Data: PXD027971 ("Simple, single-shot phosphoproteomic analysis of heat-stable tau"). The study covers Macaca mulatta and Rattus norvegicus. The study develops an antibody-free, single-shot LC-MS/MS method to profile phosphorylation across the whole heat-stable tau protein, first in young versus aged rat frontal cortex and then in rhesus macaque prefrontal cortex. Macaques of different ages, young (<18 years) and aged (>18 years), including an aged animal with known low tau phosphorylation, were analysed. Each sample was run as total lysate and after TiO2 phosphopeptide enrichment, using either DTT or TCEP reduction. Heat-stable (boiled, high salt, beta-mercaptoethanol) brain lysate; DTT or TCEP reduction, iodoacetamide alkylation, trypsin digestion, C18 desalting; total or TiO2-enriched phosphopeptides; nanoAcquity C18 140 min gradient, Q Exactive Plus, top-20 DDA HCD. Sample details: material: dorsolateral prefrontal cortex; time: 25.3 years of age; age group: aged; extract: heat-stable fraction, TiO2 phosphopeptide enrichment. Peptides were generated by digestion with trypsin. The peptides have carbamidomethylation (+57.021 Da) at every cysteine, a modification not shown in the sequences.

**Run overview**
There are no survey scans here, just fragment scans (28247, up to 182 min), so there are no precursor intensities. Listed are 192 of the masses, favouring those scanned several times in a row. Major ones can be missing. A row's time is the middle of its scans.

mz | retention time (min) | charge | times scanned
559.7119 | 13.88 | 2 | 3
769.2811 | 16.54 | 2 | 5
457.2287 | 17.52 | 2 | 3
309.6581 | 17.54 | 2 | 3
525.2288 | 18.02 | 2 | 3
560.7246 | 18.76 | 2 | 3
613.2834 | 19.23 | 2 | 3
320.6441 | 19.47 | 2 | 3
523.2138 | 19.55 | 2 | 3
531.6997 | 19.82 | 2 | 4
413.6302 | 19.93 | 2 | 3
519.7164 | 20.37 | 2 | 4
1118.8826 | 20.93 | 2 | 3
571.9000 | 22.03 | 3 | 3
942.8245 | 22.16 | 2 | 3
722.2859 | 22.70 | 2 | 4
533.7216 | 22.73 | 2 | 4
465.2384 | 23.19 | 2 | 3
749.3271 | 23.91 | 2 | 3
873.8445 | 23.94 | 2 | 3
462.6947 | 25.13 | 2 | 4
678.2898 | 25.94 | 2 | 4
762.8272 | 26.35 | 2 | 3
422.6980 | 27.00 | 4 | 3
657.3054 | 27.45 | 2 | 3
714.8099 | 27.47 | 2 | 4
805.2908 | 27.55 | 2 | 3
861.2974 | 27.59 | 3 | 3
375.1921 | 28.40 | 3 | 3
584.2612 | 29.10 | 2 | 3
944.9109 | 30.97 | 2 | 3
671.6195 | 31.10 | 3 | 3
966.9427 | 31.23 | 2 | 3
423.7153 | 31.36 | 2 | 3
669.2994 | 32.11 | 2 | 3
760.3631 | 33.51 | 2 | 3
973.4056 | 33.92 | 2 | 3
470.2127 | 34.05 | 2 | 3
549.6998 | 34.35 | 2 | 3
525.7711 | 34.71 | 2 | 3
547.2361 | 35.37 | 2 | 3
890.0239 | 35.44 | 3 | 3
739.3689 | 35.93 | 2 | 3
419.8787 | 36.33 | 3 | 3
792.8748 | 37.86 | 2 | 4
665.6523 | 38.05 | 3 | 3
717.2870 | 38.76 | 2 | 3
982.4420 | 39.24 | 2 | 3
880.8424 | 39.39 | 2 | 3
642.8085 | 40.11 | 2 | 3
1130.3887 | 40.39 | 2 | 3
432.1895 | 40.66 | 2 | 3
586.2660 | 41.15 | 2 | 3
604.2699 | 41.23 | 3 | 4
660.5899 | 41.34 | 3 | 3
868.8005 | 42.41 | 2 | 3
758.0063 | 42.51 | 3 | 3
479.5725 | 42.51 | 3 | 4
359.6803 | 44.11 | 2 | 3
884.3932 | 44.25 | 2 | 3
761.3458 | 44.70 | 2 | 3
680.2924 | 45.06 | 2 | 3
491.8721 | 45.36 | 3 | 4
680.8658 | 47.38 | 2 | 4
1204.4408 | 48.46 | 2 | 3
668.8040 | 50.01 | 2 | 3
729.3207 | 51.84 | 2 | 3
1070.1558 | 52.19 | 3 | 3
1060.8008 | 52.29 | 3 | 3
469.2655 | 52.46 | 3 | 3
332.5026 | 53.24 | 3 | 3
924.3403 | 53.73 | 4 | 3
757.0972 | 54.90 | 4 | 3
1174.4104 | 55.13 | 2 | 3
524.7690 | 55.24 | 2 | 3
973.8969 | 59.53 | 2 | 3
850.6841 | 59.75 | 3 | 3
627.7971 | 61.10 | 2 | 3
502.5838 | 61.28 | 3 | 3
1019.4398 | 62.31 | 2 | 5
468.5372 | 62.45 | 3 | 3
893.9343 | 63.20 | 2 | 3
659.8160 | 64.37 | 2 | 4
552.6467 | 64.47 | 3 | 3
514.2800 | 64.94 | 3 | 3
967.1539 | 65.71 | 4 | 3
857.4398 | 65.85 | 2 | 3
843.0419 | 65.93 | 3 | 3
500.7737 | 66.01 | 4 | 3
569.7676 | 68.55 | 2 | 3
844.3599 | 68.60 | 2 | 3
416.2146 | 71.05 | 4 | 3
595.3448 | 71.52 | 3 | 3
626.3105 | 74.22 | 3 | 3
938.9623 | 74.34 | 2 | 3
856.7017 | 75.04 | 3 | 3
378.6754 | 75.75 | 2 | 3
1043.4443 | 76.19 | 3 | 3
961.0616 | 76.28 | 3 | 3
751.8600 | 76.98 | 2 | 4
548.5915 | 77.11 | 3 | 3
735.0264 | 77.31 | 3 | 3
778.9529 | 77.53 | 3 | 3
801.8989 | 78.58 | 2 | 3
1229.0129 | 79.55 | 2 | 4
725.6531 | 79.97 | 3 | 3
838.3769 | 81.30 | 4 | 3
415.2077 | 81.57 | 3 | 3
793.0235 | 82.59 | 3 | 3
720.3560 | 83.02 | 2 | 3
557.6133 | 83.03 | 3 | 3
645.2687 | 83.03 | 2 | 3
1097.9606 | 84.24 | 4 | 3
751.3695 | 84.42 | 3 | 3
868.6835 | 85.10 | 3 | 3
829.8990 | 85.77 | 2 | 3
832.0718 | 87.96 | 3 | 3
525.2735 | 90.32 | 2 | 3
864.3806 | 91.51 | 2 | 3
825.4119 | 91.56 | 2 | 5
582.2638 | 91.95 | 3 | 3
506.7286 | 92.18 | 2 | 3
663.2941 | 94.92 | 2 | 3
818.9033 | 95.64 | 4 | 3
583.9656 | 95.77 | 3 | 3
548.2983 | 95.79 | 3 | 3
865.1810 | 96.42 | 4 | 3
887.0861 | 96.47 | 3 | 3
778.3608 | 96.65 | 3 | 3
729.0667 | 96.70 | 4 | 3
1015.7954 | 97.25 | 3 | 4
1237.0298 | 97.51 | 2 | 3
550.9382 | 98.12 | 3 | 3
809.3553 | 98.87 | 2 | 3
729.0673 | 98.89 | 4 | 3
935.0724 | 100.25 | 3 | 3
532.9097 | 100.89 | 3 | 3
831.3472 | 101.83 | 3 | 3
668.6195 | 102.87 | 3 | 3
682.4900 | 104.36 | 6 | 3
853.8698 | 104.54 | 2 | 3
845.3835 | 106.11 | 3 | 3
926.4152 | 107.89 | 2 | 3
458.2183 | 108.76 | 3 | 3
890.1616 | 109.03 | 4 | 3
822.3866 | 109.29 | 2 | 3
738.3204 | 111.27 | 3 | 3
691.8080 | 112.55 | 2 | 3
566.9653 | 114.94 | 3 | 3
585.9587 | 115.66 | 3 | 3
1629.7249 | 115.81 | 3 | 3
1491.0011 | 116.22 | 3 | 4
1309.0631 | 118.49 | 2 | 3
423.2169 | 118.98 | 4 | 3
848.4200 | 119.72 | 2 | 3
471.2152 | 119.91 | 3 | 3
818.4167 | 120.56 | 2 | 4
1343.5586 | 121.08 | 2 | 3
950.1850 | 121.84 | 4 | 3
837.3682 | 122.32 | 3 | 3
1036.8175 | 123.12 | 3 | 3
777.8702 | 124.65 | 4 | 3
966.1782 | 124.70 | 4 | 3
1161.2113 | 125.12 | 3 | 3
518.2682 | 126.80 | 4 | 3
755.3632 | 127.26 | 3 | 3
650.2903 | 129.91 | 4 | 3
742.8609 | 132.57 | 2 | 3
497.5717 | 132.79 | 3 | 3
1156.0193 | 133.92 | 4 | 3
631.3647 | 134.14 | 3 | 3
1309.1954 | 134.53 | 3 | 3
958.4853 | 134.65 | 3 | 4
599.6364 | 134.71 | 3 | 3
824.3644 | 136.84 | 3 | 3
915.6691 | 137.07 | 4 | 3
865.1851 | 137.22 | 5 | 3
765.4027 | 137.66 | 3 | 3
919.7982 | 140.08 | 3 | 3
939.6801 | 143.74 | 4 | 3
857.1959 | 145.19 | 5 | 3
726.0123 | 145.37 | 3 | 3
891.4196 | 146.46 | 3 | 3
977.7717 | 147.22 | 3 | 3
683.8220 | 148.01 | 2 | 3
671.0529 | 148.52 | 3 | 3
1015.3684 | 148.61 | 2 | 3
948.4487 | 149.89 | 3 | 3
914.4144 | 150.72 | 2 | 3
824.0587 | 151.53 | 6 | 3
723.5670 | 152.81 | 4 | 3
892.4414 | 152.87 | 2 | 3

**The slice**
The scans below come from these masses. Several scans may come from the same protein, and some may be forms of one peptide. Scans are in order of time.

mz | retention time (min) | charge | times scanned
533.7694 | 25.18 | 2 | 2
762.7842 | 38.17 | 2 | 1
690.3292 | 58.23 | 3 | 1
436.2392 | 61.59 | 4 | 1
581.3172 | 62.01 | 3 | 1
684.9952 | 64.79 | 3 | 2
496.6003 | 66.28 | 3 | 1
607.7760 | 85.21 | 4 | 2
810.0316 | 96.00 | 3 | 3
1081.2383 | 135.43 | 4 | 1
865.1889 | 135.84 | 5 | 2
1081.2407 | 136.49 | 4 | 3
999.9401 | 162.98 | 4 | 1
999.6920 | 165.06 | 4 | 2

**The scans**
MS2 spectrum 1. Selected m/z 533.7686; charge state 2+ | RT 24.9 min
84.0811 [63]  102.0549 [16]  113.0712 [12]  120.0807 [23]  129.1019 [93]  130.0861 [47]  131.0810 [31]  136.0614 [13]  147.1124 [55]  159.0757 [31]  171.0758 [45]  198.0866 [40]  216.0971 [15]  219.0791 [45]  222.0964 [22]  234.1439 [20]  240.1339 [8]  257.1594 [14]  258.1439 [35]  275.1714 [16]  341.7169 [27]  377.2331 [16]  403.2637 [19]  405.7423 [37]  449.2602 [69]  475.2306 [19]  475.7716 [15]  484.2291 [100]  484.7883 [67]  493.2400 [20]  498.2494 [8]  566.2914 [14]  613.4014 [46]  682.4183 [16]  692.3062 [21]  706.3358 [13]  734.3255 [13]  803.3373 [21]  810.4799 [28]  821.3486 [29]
Best candidate: ASGAS(ph)PLKQK, confident
Protein: Bassoon presynaptic cytomatrix protein (BSN, F7G7A7)
Peak assignments:
147.1124: y1
275.1714: y2
403.2637: y3
613.4014: y5
498.2494: y9(2+)
159.0757: b2
216.0971: b3
129.1019: y1-H2O
130.0861: y1-NH3
257.1594: y2-H2O
258.1439: y2-NH3
682.4183: y6-H3PO4
341.7169: y6-H3PO4(2+)
377.2331: y7-H3PO4(2+)
810.4799: y8-H3PO4
405.7423: y8-H3PO4(2+)
449.2602: y9-H3PO4(2+)
198.0866: b3-H2O
566.2914: b7-H3PO4
131.0810: a2
84.0811: K-NH3 immonium

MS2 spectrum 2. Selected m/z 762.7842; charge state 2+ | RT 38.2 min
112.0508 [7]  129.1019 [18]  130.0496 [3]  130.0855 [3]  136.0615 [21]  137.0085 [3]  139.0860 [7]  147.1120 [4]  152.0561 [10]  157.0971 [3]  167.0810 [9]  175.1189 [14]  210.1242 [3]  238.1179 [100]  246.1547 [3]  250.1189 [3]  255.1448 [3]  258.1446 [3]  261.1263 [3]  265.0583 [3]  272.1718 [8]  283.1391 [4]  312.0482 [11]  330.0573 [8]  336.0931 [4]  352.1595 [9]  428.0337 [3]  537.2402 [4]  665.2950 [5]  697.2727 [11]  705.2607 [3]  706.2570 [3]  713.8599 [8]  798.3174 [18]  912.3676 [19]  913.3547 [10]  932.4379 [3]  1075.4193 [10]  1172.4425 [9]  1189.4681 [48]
Best candidate: S(ph)PANYNTCTTCR, confident
Protein: Bassoon presynaptic cytomatrix protein (BSN, F7G7A7)
Peak assignments:
175.1189: y1
537.2402: y4
697.2727: y5
798.3174: y6
912.3676: y7
1075.4193: y8
1189.4681: y9
265.0583: b2
336.0931: b3
1172.4425: y9-NH3
167.0810: b2-H3PO4
238.1179: b3-H3PO4
352.1595: b4-H3PO4
283.1391: int PAN

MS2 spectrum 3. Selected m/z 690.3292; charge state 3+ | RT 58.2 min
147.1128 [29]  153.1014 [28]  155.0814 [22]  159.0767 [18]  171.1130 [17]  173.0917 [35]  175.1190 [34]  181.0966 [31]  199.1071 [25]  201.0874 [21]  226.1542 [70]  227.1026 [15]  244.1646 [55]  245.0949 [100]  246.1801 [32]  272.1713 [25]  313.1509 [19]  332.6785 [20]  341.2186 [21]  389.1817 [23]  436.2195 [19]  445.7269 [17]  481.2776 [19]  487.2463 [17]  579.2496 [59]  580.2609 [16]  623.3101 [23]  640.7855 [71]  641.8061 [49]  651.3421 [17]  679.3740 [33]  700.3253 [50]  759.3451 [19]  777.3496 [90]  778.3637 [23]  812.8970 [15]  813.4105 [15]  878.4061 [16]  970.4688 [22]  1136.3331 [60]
Best candidate: AEPM(ox)PKPPPETTPTPGT(ph)PK, probable
Protein: Bassoon presynaptic cytomatrix protein (BSN, F7G7A7)
Peak assignments:
147.1128: y1
244.1646: y2
579.2496: y5
777.3496: y7
389.1817: y7(2+)
878.4061: y8
700.3253: y13(2+)
812.8970: y15(2+)
201.0874: b2
226.1542: y2-H2O
481.2776: y5-H3PO4
679.3740: y7-H3PO4
759.3451: y7-H2O
651.3421: y13-H3PO4(2+)
173.0917: a2

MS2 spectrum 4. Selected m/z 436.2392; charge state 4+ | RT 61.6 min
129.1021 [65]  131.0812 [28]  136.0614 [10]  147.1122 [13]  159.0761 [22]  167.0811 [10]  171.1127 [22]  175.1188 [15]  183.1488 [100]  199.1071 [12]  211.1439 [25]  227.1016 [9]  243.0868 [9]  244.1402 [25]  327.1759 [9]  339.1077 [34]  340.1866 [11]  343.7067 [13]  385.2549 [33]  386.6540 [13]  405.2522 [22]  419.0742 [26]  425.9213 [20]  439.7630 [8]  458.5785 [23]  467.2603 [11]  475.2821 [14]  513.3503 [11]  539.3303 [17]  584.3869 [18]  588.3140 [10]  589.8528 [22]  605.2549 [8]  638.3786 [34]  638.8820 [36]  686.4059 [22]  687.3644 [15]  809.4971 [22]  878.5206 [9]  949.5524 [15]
Best candidate: ASPLPTKAS(ph)PQAKPLR, confident
Protein: Bassoon presynaptic cytomatrix protein (BSN, F7G7A7)
Peak assignments:
175.1188: y1
385.2549: y3
513.3503: y4
584.3869: y5
809.4971: y7
405.2522: y7(2+)
588.3140: y10(2+)
687.3644: y12(2+)
458.5785: y12(3+)
159.0761: b2
878.5206: y8-H3PO4
439.7630: y8-H3PO4(2+)
949.5524: y9-H3PO4
475.2821: y9-H3PO4(2+)
539.3303: y10-H3PO4(2+)
589.8528: y11-H3PO4(2+)
638.3786: y12-H3PO4(2+)
131.0812: a2
171.1127: int PT-CO
183.1488: int PL-CO
199.1071: int PT
211.1439: int PL
638.8820: y12-H3PO4(2+) M+1

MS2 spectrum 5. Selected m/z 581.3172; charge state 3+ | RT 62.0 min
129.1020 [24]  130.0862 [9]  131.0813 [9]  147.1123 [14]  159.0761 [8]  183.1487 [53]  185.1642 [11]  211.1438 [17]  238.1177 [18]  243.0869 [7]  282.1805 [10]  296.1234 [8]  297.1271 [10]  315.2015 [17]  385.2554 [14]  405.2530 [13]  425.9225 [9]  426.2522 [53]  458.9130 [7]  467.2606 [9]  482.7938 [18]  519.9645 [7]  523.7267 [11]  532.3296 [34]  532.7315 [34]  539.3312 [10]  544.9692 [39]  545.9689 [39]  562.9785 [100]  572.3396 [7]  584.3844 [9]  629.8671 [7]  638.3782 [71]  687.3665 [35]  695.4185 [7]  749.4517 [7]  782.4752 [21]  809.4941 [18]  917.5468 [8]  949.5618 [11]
Same neutral mass as scan 4, in a different charge state and at about the same time. The peaks in common include scan 4's b2, y3, y5, y7, y7(2+) and y12(2+).
Best candidate: ASPLPTKAS(ph)PQAKPLR, probable
Protein: Bassoon presynaptic cytomatrix protein (BSN, F7G7A7)
Peak assignments:
385.2554: y3
584.3844: y5
809.4941: y7
405.2530: y7(2+)
687.3665: y12(2+)
159.0761: b2
949.5618: y9-H3PO4
539.3312: y10-H3PO4(2+)
638.3782: y12-H3PO4(2+)
238.1177: b3-H2O
131.0813: a2

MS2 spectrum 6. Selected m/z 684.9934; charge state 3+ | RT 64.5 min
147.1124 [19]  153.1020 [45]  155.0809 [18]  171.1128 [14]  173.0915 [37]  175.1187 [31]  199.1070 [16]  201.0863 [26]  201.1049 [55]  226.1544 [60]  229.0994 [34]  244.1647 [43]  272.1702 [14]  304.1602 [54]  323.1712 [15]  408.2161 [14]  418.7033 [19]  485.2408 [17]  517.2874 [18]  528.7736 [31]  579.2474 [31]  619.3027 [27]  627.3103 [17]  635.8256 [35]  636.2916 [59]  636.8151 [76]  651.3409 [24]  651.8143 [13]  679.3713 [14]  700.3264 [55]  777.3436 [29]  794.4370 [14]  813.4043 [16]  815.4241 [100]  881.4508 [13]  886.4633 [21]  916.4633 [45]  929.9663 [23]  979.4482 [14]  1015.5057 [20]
Compared with scan 3, this peptide measures about 16.01 Da lighter. Recurring here: scan 3's b2, y1, y2, y5, y7 and y13(2+).
Best candidate: AEPMPKPPPETTPTPGT(ph)PK, likely or AEPMPKPPPETTPT(ph)PGTPK, unlikely
These differ only in where the modification sits.
Protein: Bassoon presynaptic cytomatrix protein (BSN, F7G7A7)
Peak assignments (first sequence):
147.1124: y1
244.1647: y2
579.2474: y5
777.3436: y7
979.4482: y9
700.3264: y13(2+)
201.0863: b2
226.1544: y2-H2O
679.3713: y7-H3PO4
651.3409: y13-H3PO4(2+)
173.0915: a2

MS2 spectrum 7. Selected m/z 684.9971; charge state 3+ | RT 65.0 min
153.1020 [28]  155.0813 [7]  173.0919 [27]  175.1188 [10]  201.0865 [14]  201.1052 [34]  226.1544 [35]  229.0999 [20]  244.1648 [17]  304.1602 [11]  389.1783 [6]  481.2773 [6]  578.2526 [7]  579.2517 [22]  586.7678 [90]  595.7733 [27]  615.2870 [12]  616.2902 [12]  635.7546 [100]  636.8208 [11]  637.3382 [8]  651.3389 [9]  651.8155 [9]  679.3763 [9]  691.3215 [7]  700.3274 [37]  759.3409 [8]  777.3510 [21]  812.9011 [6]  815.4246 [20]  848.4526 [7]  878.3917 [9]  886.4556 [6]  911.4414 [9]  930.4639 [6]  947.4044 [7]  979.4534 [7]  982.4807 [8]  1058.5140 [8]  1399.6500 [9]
Relative to scan 3, the neutral mass is about 16.00 Da lighter. The peaks in common include scan 3's b2, y2, y5, y7, y7(2+), y8, y13(2+) and y15(2+).
Best candidate: AEPMPKPPPETTPTPGT(ph)PK, confident
Protein: Bassoon presynaptic cytomatrix protein (BSN, F7G7A7)
Peak assignments:
244.1648: y2
579.2517: y5
777.3510: y7
389.1783: y7(2+)
878.3917: y8
979.4534: y9
1399.6500: y13
700.3274: y13(2+)
812.9011: y15(2+)
201.0865: b2
226.1544: y2-H2O
481.2773: y5-H3PO4
679.3763: y7-H3PO4
759.3409: y7-H2O
651.3389: y13-H3PO4(2+)
691.3215: y13-H2O(2+)
173.0919: a2

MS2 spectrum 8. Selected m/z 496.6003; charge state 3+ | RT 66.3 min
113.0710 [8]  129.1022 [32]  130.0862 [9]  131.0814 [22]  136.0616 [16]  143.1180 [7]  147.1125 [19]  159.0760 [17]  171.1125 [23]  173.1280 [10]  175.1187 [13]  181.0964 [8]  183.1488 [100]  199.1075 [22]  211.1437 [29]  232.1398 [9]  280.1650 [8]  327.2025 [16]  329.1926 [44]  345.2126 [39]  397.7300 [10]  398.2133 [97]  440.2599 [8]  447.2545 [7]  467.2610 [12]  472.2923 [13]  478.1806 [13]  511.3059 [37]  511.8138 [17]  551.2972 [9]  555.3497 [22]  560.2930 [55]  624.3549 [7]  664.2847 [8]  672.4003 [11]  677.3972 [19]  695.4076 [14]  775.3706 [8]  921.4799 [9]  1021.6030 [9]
Best candidate: ASPLPTKAS(ph)PLPTK, probable or ASPLPT(ph)KASPLPTK, unlikely
These differ only in where the modification sits.
Protein: Bassoon presynaptic cytomatrix protein (BSN, F7G7A7)
Peak assignments (first sequence):
147.1125: y1
345.2126: y3
555.3497: y5
921.4799: y8
560.2930: y10(2+)
159.0760: b2
695.4076: b7
129.1022: y1-H2O
130.0862: y1-NH3
327.2025: y3-H2O
775.3706: y7-H2O
1021.6030: y10-H3PO4
511.3059: y10-H3PO4(2+)
677.3972: b7-H2O
131.0814: a2

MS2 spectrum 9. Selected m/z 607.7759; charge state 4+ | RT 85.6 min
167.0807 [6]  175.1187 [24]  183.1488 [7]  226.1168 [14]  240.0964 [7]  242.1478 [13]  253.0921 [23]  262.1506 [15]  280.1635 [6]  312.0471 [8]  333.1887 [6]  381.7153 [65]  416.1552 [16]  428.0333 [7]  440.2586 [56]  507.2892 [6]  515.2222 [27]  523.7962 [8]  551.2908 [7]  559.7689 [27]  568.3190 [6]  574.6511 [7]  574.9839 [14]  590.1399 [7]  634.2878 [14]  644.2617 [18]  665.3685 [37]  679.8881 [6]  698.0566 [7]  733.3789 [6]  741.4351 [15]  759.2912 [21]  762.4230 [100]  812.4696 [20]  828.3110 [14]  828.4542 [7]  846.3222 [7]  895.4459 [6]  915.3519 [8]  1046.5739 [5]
Best candidate: HDYVEDSSEGGLS(ph)PLPPQPPAR, likely or HDYVEDSS(ph)EGGLSPLPPQPPAR, unlikely
These differ only in where the modification sits.
Protein: Bassoon presynaptic cytomatrix protein (BSN, F7G7A7)
Peak assignments (first sequence):
175.1187: y1
440.2586: y4
568.3190: y5
665.3685: y6
333.1887: y6(2+)
762.4230: y7
381.7153: y7(2+)
253.0921: b2
416.1552: b3
515.2222: b4
644.2617: b5
759.2912: b6
846.3222: b7
551.2908: y5-NH3
828.3110: b7-H2O
915.3519: b8-H2O
226.1168: int PQ

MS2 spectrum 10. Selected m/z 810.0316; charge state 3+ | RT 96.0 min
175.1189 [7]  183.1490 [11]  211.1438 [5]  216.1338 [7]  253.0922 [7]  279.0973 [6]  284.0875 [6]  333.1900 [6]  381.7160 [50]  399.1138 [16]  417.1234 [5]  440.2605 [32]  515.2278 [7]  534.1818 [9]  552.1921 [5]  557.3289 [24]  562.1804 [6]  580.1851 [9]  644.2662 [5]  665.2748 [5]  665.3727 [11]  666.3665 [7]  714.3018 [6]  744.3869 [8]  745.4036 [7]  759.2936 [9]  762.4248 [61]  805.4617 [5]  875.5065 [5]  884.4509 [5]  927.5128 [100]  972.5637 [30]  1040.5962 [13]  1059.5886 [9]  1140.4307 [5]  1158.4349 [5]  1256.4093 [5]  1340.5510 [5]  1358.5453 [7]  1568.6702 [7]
Best candidate: HDYVEDS(ph)SEGGLSPLPPQPPAR, possible or HDYVEDSS(ph)EGGLSPLPPQPPAR, possible
These differ only in where the modification sits.
Protein: Bassoon presynaptic cytomatrix protein (BSN, F7G7A7)
Peak assignments (first sequence):
175.1189: y1
440.2605: y4
665.3727: y6
333.1900: y6(2+)
762.4248: y7
381.7160: y7(2+)
875.5065: y8
972.5637: y9
1059.5886: y10
253.0922: b2
515.2278: b4
644.2662: b5
759.2936: b6
1256.4093: b11
745.4036: y7-NH3
1158.4349: b11-H3PO4
1358.5453: b13-H3PO4
183.1490: int PL-CO
211.1438: int PL
279.0973: int DY

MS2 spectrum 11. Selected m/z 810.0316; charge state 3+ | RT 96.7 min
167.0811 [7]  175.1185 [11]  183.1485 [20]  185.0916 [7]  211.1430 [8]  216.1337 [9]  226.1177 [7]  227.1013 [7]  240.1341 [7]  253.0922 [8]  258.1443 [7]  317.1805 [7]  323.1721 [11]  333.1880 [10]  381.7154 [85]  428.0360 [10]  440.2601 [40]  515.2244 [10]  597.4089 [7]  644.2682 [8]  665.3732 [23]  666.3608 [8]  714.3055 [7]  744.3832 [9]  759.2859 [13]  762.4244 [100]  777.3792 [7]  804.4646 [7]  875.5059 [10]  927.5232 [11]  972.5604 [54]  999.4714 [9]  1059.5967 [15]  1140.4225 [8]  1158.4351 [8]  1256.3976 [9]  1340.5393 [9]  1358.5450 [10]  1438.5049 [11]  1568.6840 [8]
Best candidate: HDYVEDS(ph)SEGGLSPLPPQPPAR, possible or HDYVEDSS(ph)EGGLSPLPPQPPAR, possible
These differ only in where the modification sits.
Protein: Bassoon presynaptic cytomatrix protein (BSN, F7G7A7)
Peak assignments (first sequence):
175.1185: y1
440.2601: y4
665.3732: y6
333.1880: y6(2+)
762.4244: y7
381.7154: y7(2+)
875.5059: y8
972.5604: y9
1059.5967: y10
253.0922: b2
515.2244: b4
644.2682: b5
759.2859: b6
1256.3976: b11
1158.4351: b11-H3PO4
1358.5450: b13-H3PO4
1438.5049: b13-H2O
1568.6840: b15-H3PO4
777.3792: precursor-H3PO4(3+)
167.0811: int SP-H2O
183.1485: int PL-CO
185.0916: int SP
211.1430: int PL
226.1177: int PQ
240.1341: int GLS-H2O
258.1443: int GLS
323.1721: int PPQ

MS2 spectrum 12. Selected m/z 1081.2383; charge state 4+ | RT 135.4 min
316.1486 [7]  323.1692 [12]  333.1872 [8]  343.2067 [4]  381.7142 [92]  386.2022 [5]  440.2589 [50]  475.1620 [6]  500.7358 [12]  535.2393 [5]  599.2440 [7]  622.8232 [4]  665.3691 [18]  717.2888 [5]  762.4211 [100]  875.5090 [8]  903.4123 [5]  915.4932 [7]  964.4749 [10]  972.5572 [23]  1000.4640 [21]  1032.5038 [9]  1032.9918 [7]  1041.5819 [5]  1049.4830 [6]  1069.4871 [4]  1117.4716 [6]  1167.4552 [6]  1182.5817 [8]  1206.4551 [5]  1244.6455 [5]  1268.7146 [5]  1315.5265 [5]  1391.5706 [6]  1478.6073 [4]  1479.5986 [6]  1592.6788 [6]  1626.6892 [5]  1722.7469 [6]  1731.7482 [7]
Best candidate: EKQDTAESSDDFGSQLRHDYVEDSSEGGLS(ph)PLPPQPPAR, likely
Protein: Bassoon presynaptic cytomatrix protein (BSN, F7G7A7), if the peptide is right
Peak assignments:
343.2067: y3
440.2589: y4
665.3691: y6
333.1872: y6(2+)
762.4211: y7
381.7142: y7(2+)
875.5090: y8
972.5572: y9
386.2022: b3
1478.6073: b26(2+)
1041.5819: y10-H3PO4
1268.7146: y13-H3PO4
1626.6892: b30-H3PO4(2+)
1731.7482: b32-H3PO4(2+)
323.1692: int PPQ

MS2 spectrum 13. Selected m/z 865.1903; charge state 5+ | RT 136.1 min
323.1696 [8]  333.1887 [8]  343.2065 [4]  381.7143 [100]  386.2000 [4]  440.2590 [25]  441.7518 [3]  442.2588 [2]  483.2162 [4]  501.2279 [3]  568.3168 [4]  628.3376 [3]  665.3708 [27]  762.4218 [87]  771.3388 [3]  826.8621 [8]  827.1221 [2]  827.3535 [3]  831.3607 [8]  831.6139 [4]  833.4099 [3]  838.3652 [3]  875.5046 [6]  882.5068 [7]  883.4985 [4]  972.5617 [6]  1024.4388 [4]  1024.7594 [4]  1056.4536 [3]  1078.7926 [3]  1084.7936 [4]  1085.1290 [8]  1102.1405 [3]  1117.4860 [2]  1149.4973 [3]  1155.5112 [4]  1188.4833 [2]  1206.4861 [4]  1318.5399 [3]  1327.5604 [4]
Best candidate: EKQDTAESSDDFGSQLRHDYVEDSSEGGLS(ph)PLPPQPPAR, likely or EKQDTAESSDDFGSQLRHDYVEDSS(ph)EGGLSPLPPQPPAR, unlikely or EKQDTAESSDDFGSQLRHDYVEDS(ph)SEGGLSPLPPQPPAR, unlikely
These differ only in where the modification sits.
Protein: Bassoon presynaptic cytomatrix protein (BSN, F7G7A7)
Peak assignments (first sequence):
343.2065: y3
440.2590: y4
568.3168: y5
665.3708: y6
333.1887: y6(2+)
762.4218: y7
381.7143: y7(2+)
875.5046: y8
972.5617: y9
386.2000: b3
501.2279: b4
483.2162: b4-H2O
1318.5399: b23-NH3(2+)
323.1696: int PPQ

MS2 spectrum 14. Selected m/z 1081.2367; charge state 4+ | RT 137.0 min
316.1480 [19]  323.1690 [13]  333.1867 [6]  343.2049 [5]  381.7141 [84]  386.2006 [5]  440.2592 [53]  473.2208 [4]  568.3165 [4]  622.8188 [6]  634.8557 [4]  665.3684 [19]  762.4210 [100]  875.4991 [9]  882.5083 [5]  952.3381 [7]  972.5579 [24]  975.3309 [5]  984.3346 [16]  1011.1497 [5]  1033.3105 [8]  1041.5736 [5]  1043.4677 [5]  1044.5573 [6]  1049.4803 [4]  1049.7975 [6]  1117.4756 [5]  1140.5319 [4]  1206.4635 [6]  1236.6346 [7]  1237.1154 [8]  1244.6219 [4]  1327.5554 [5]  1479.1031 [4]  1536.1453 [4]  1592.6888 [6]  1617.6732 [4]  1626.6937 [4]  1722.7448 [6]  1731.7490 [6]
Best candidate: EKQDTAESSDDFGSQLRHDYVEDSSEGGLS(ph)PLPPQPPAR, likely
Protein: Bassoon presynaptic cytomatrix protein (BSN, F7G7A7), if the peptide is right
Peak assignments:
343.2049: y3
440.2592: y4
568.3165: y5
665.3684: y6
333.1867: y6(2+)
762.4210: y7
381.7141: y7(2+)
875.4991: y8
972.5579: y9
386.2006: b3
1206.4635: b11
1041.5736: y10-H3PO4
634.8557: y13-H3PO4(2+)
1626.6937: b30-H3PO4(2+)
1731.7490: b32-H3PO4(2+)
323.1690: int PPQ

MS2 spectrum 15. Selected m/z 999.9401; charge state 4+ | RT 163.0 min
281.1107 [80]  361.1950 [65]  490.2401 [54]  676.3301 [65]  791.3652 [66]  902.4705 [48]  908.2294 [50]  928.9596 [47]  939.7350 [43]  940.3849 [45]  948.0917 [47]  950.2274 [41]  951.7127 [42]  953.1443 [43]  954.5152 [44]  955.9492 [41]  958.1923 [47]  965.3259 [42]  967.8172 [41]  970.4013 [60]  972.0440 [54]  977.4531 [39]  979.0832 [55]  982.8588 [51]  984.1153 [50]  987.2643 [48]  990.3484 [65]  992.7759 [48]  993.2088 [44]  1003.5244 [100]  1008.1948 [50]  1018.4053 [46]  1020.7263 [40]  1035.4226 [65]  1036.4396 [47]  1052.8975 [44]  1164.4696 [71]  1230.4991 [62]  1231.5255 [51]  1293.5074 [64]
Best candidate: QRPHSLSITPEAFDS(ph)DEELEDILEEDEDSVEWR isolated at M+1, unlikely or QRPHSLSIT(ph)PEAFDSDEELEDILEEDEDSVEWR isolated at M+1, unlikely
These differ only in where the modification sits.
Protein: Bassoon presynaptic cytomatrix protein (BSN, F7G7A7), if the peptide is right
Peak assignments (first sequence):
361.1950: y2
490.2401: y3
676.3301: y5
791.3652: y6
1035.4226: y8
1164.4696: y9
1293.5074: y10
1018.4053: y8-NH3
902.4705: b8-NH3
1003.5244: b9-NH3
1230.4991: b21-NH3(2+)

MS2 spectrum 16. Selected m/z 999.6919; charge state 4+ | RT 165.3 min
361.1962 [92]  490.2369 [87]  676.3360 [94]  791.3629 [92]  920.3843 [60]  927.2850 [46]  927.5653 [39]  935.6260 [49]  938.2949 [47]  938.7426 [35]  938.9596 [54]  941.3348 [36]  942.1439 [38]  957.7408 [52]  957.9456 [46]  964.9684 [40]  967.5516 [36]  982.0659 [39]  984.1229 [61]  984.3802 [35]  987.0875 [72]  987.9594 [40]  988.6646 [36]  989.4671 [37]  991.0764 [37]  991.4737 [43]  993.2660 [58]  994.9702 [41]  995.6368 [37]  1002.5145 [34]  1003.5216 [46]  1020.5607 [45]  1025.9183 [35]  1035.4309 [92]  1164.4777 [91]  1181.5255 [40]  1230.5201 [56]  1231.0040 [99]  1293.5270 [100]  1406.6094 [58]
Best candidate: QRPHSLSITPEAFDS(ph)DEELEDILEEDEDSVEWR, likely or QRPHSLSIT(ph)PEAFDSDEELEDILEEDEDSVEWR, unlikely
These differ only in where the modification sits.
Protein: Bassoon presynaptic cytomatrix protein (BSN, F7G7A7)
Peak assignments (first sequence):
361.1962: y2
490.2369: y3
676.3360: y5
791.3629: y6
1035.4309: y8
1164.4777: y9
1293.5270: y10
1406.6094: y11
1020.5607: b9
1181.5255: b20(2+)
1003.5216: b9-NH3
1230.5201: b21-NH3(2+)

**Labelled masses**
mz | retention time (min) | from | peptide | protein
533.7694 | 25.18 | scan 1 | ASGAS(ph)PLKQK | BSN
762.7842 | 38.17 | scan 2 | S(ph)PANYNTCTTCR | BSN
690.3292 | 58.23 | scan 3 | AEPM(ox)PKPPPETTPTPGT(ph)PK | BSN
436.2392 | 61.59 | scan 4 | ASPLPTKAS(ph)PQAKPLR | BSN
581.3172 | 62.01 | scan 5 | ASPLPTKAS(ph)PQAKPLR | BSN
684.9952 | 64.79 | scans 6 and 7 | AEPMPKPPPETTPTPGT(ph)PK | BSN
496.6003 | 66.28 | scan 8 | ASPLPTKAS(ph)PLPTK (site uncertain) | BSN
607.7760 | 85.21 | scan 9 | HDYVEDSSEGGLS(ph)PLPPQPPAR (site uncertain) | BSN
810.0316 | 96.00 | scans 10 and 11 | HDYVEDS(ph)SEGGLSPLPPQPPAR (site uncertain) | BSN
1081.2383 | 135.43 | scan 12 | EKQDTAESSDDFGSQLRHDYVEDSSEGGLS(ph)PLPPQPPAR (uncertain) | BSN, if the peptide is right
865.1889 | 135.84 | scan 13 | EKQDTAESSDDFGSQLRHDYVEDSSEGGLS(ph)PLPPQPPAR (site uncertain) | BSN
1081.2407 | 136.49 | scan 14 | EKQDTAESSDDFGSQLRHDYVEDSSEGGLS(ph)PLPPQPPAR (uncertain) | BSN, if the peptide is right
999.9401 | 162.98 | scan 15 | QRPHSLSITPEAFDS(ph)DEELEDILEEDEDSVEWR isolated at M+1 (only a guess) | BSN, if the peptide is right
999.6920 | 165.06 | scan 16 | QRPHSLSITPEAFDS(ph)DEELEDILEEDEDSVEWR (site uncertain) | BSN

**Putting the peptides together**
- Scans 1, 2, 3, 4, 5, 6, 7, 8, 9, 10, 11, 13 and 16: 8 peptides of Bassoon presynaptic cytomatrix protein (BSN, F7G7A7). These scans cover residues 257-268, 326-335, 351-373, 395-413, 539-571 and 575-613 of its 3722 residues. Scans 12, 14 and 15 may belong here too.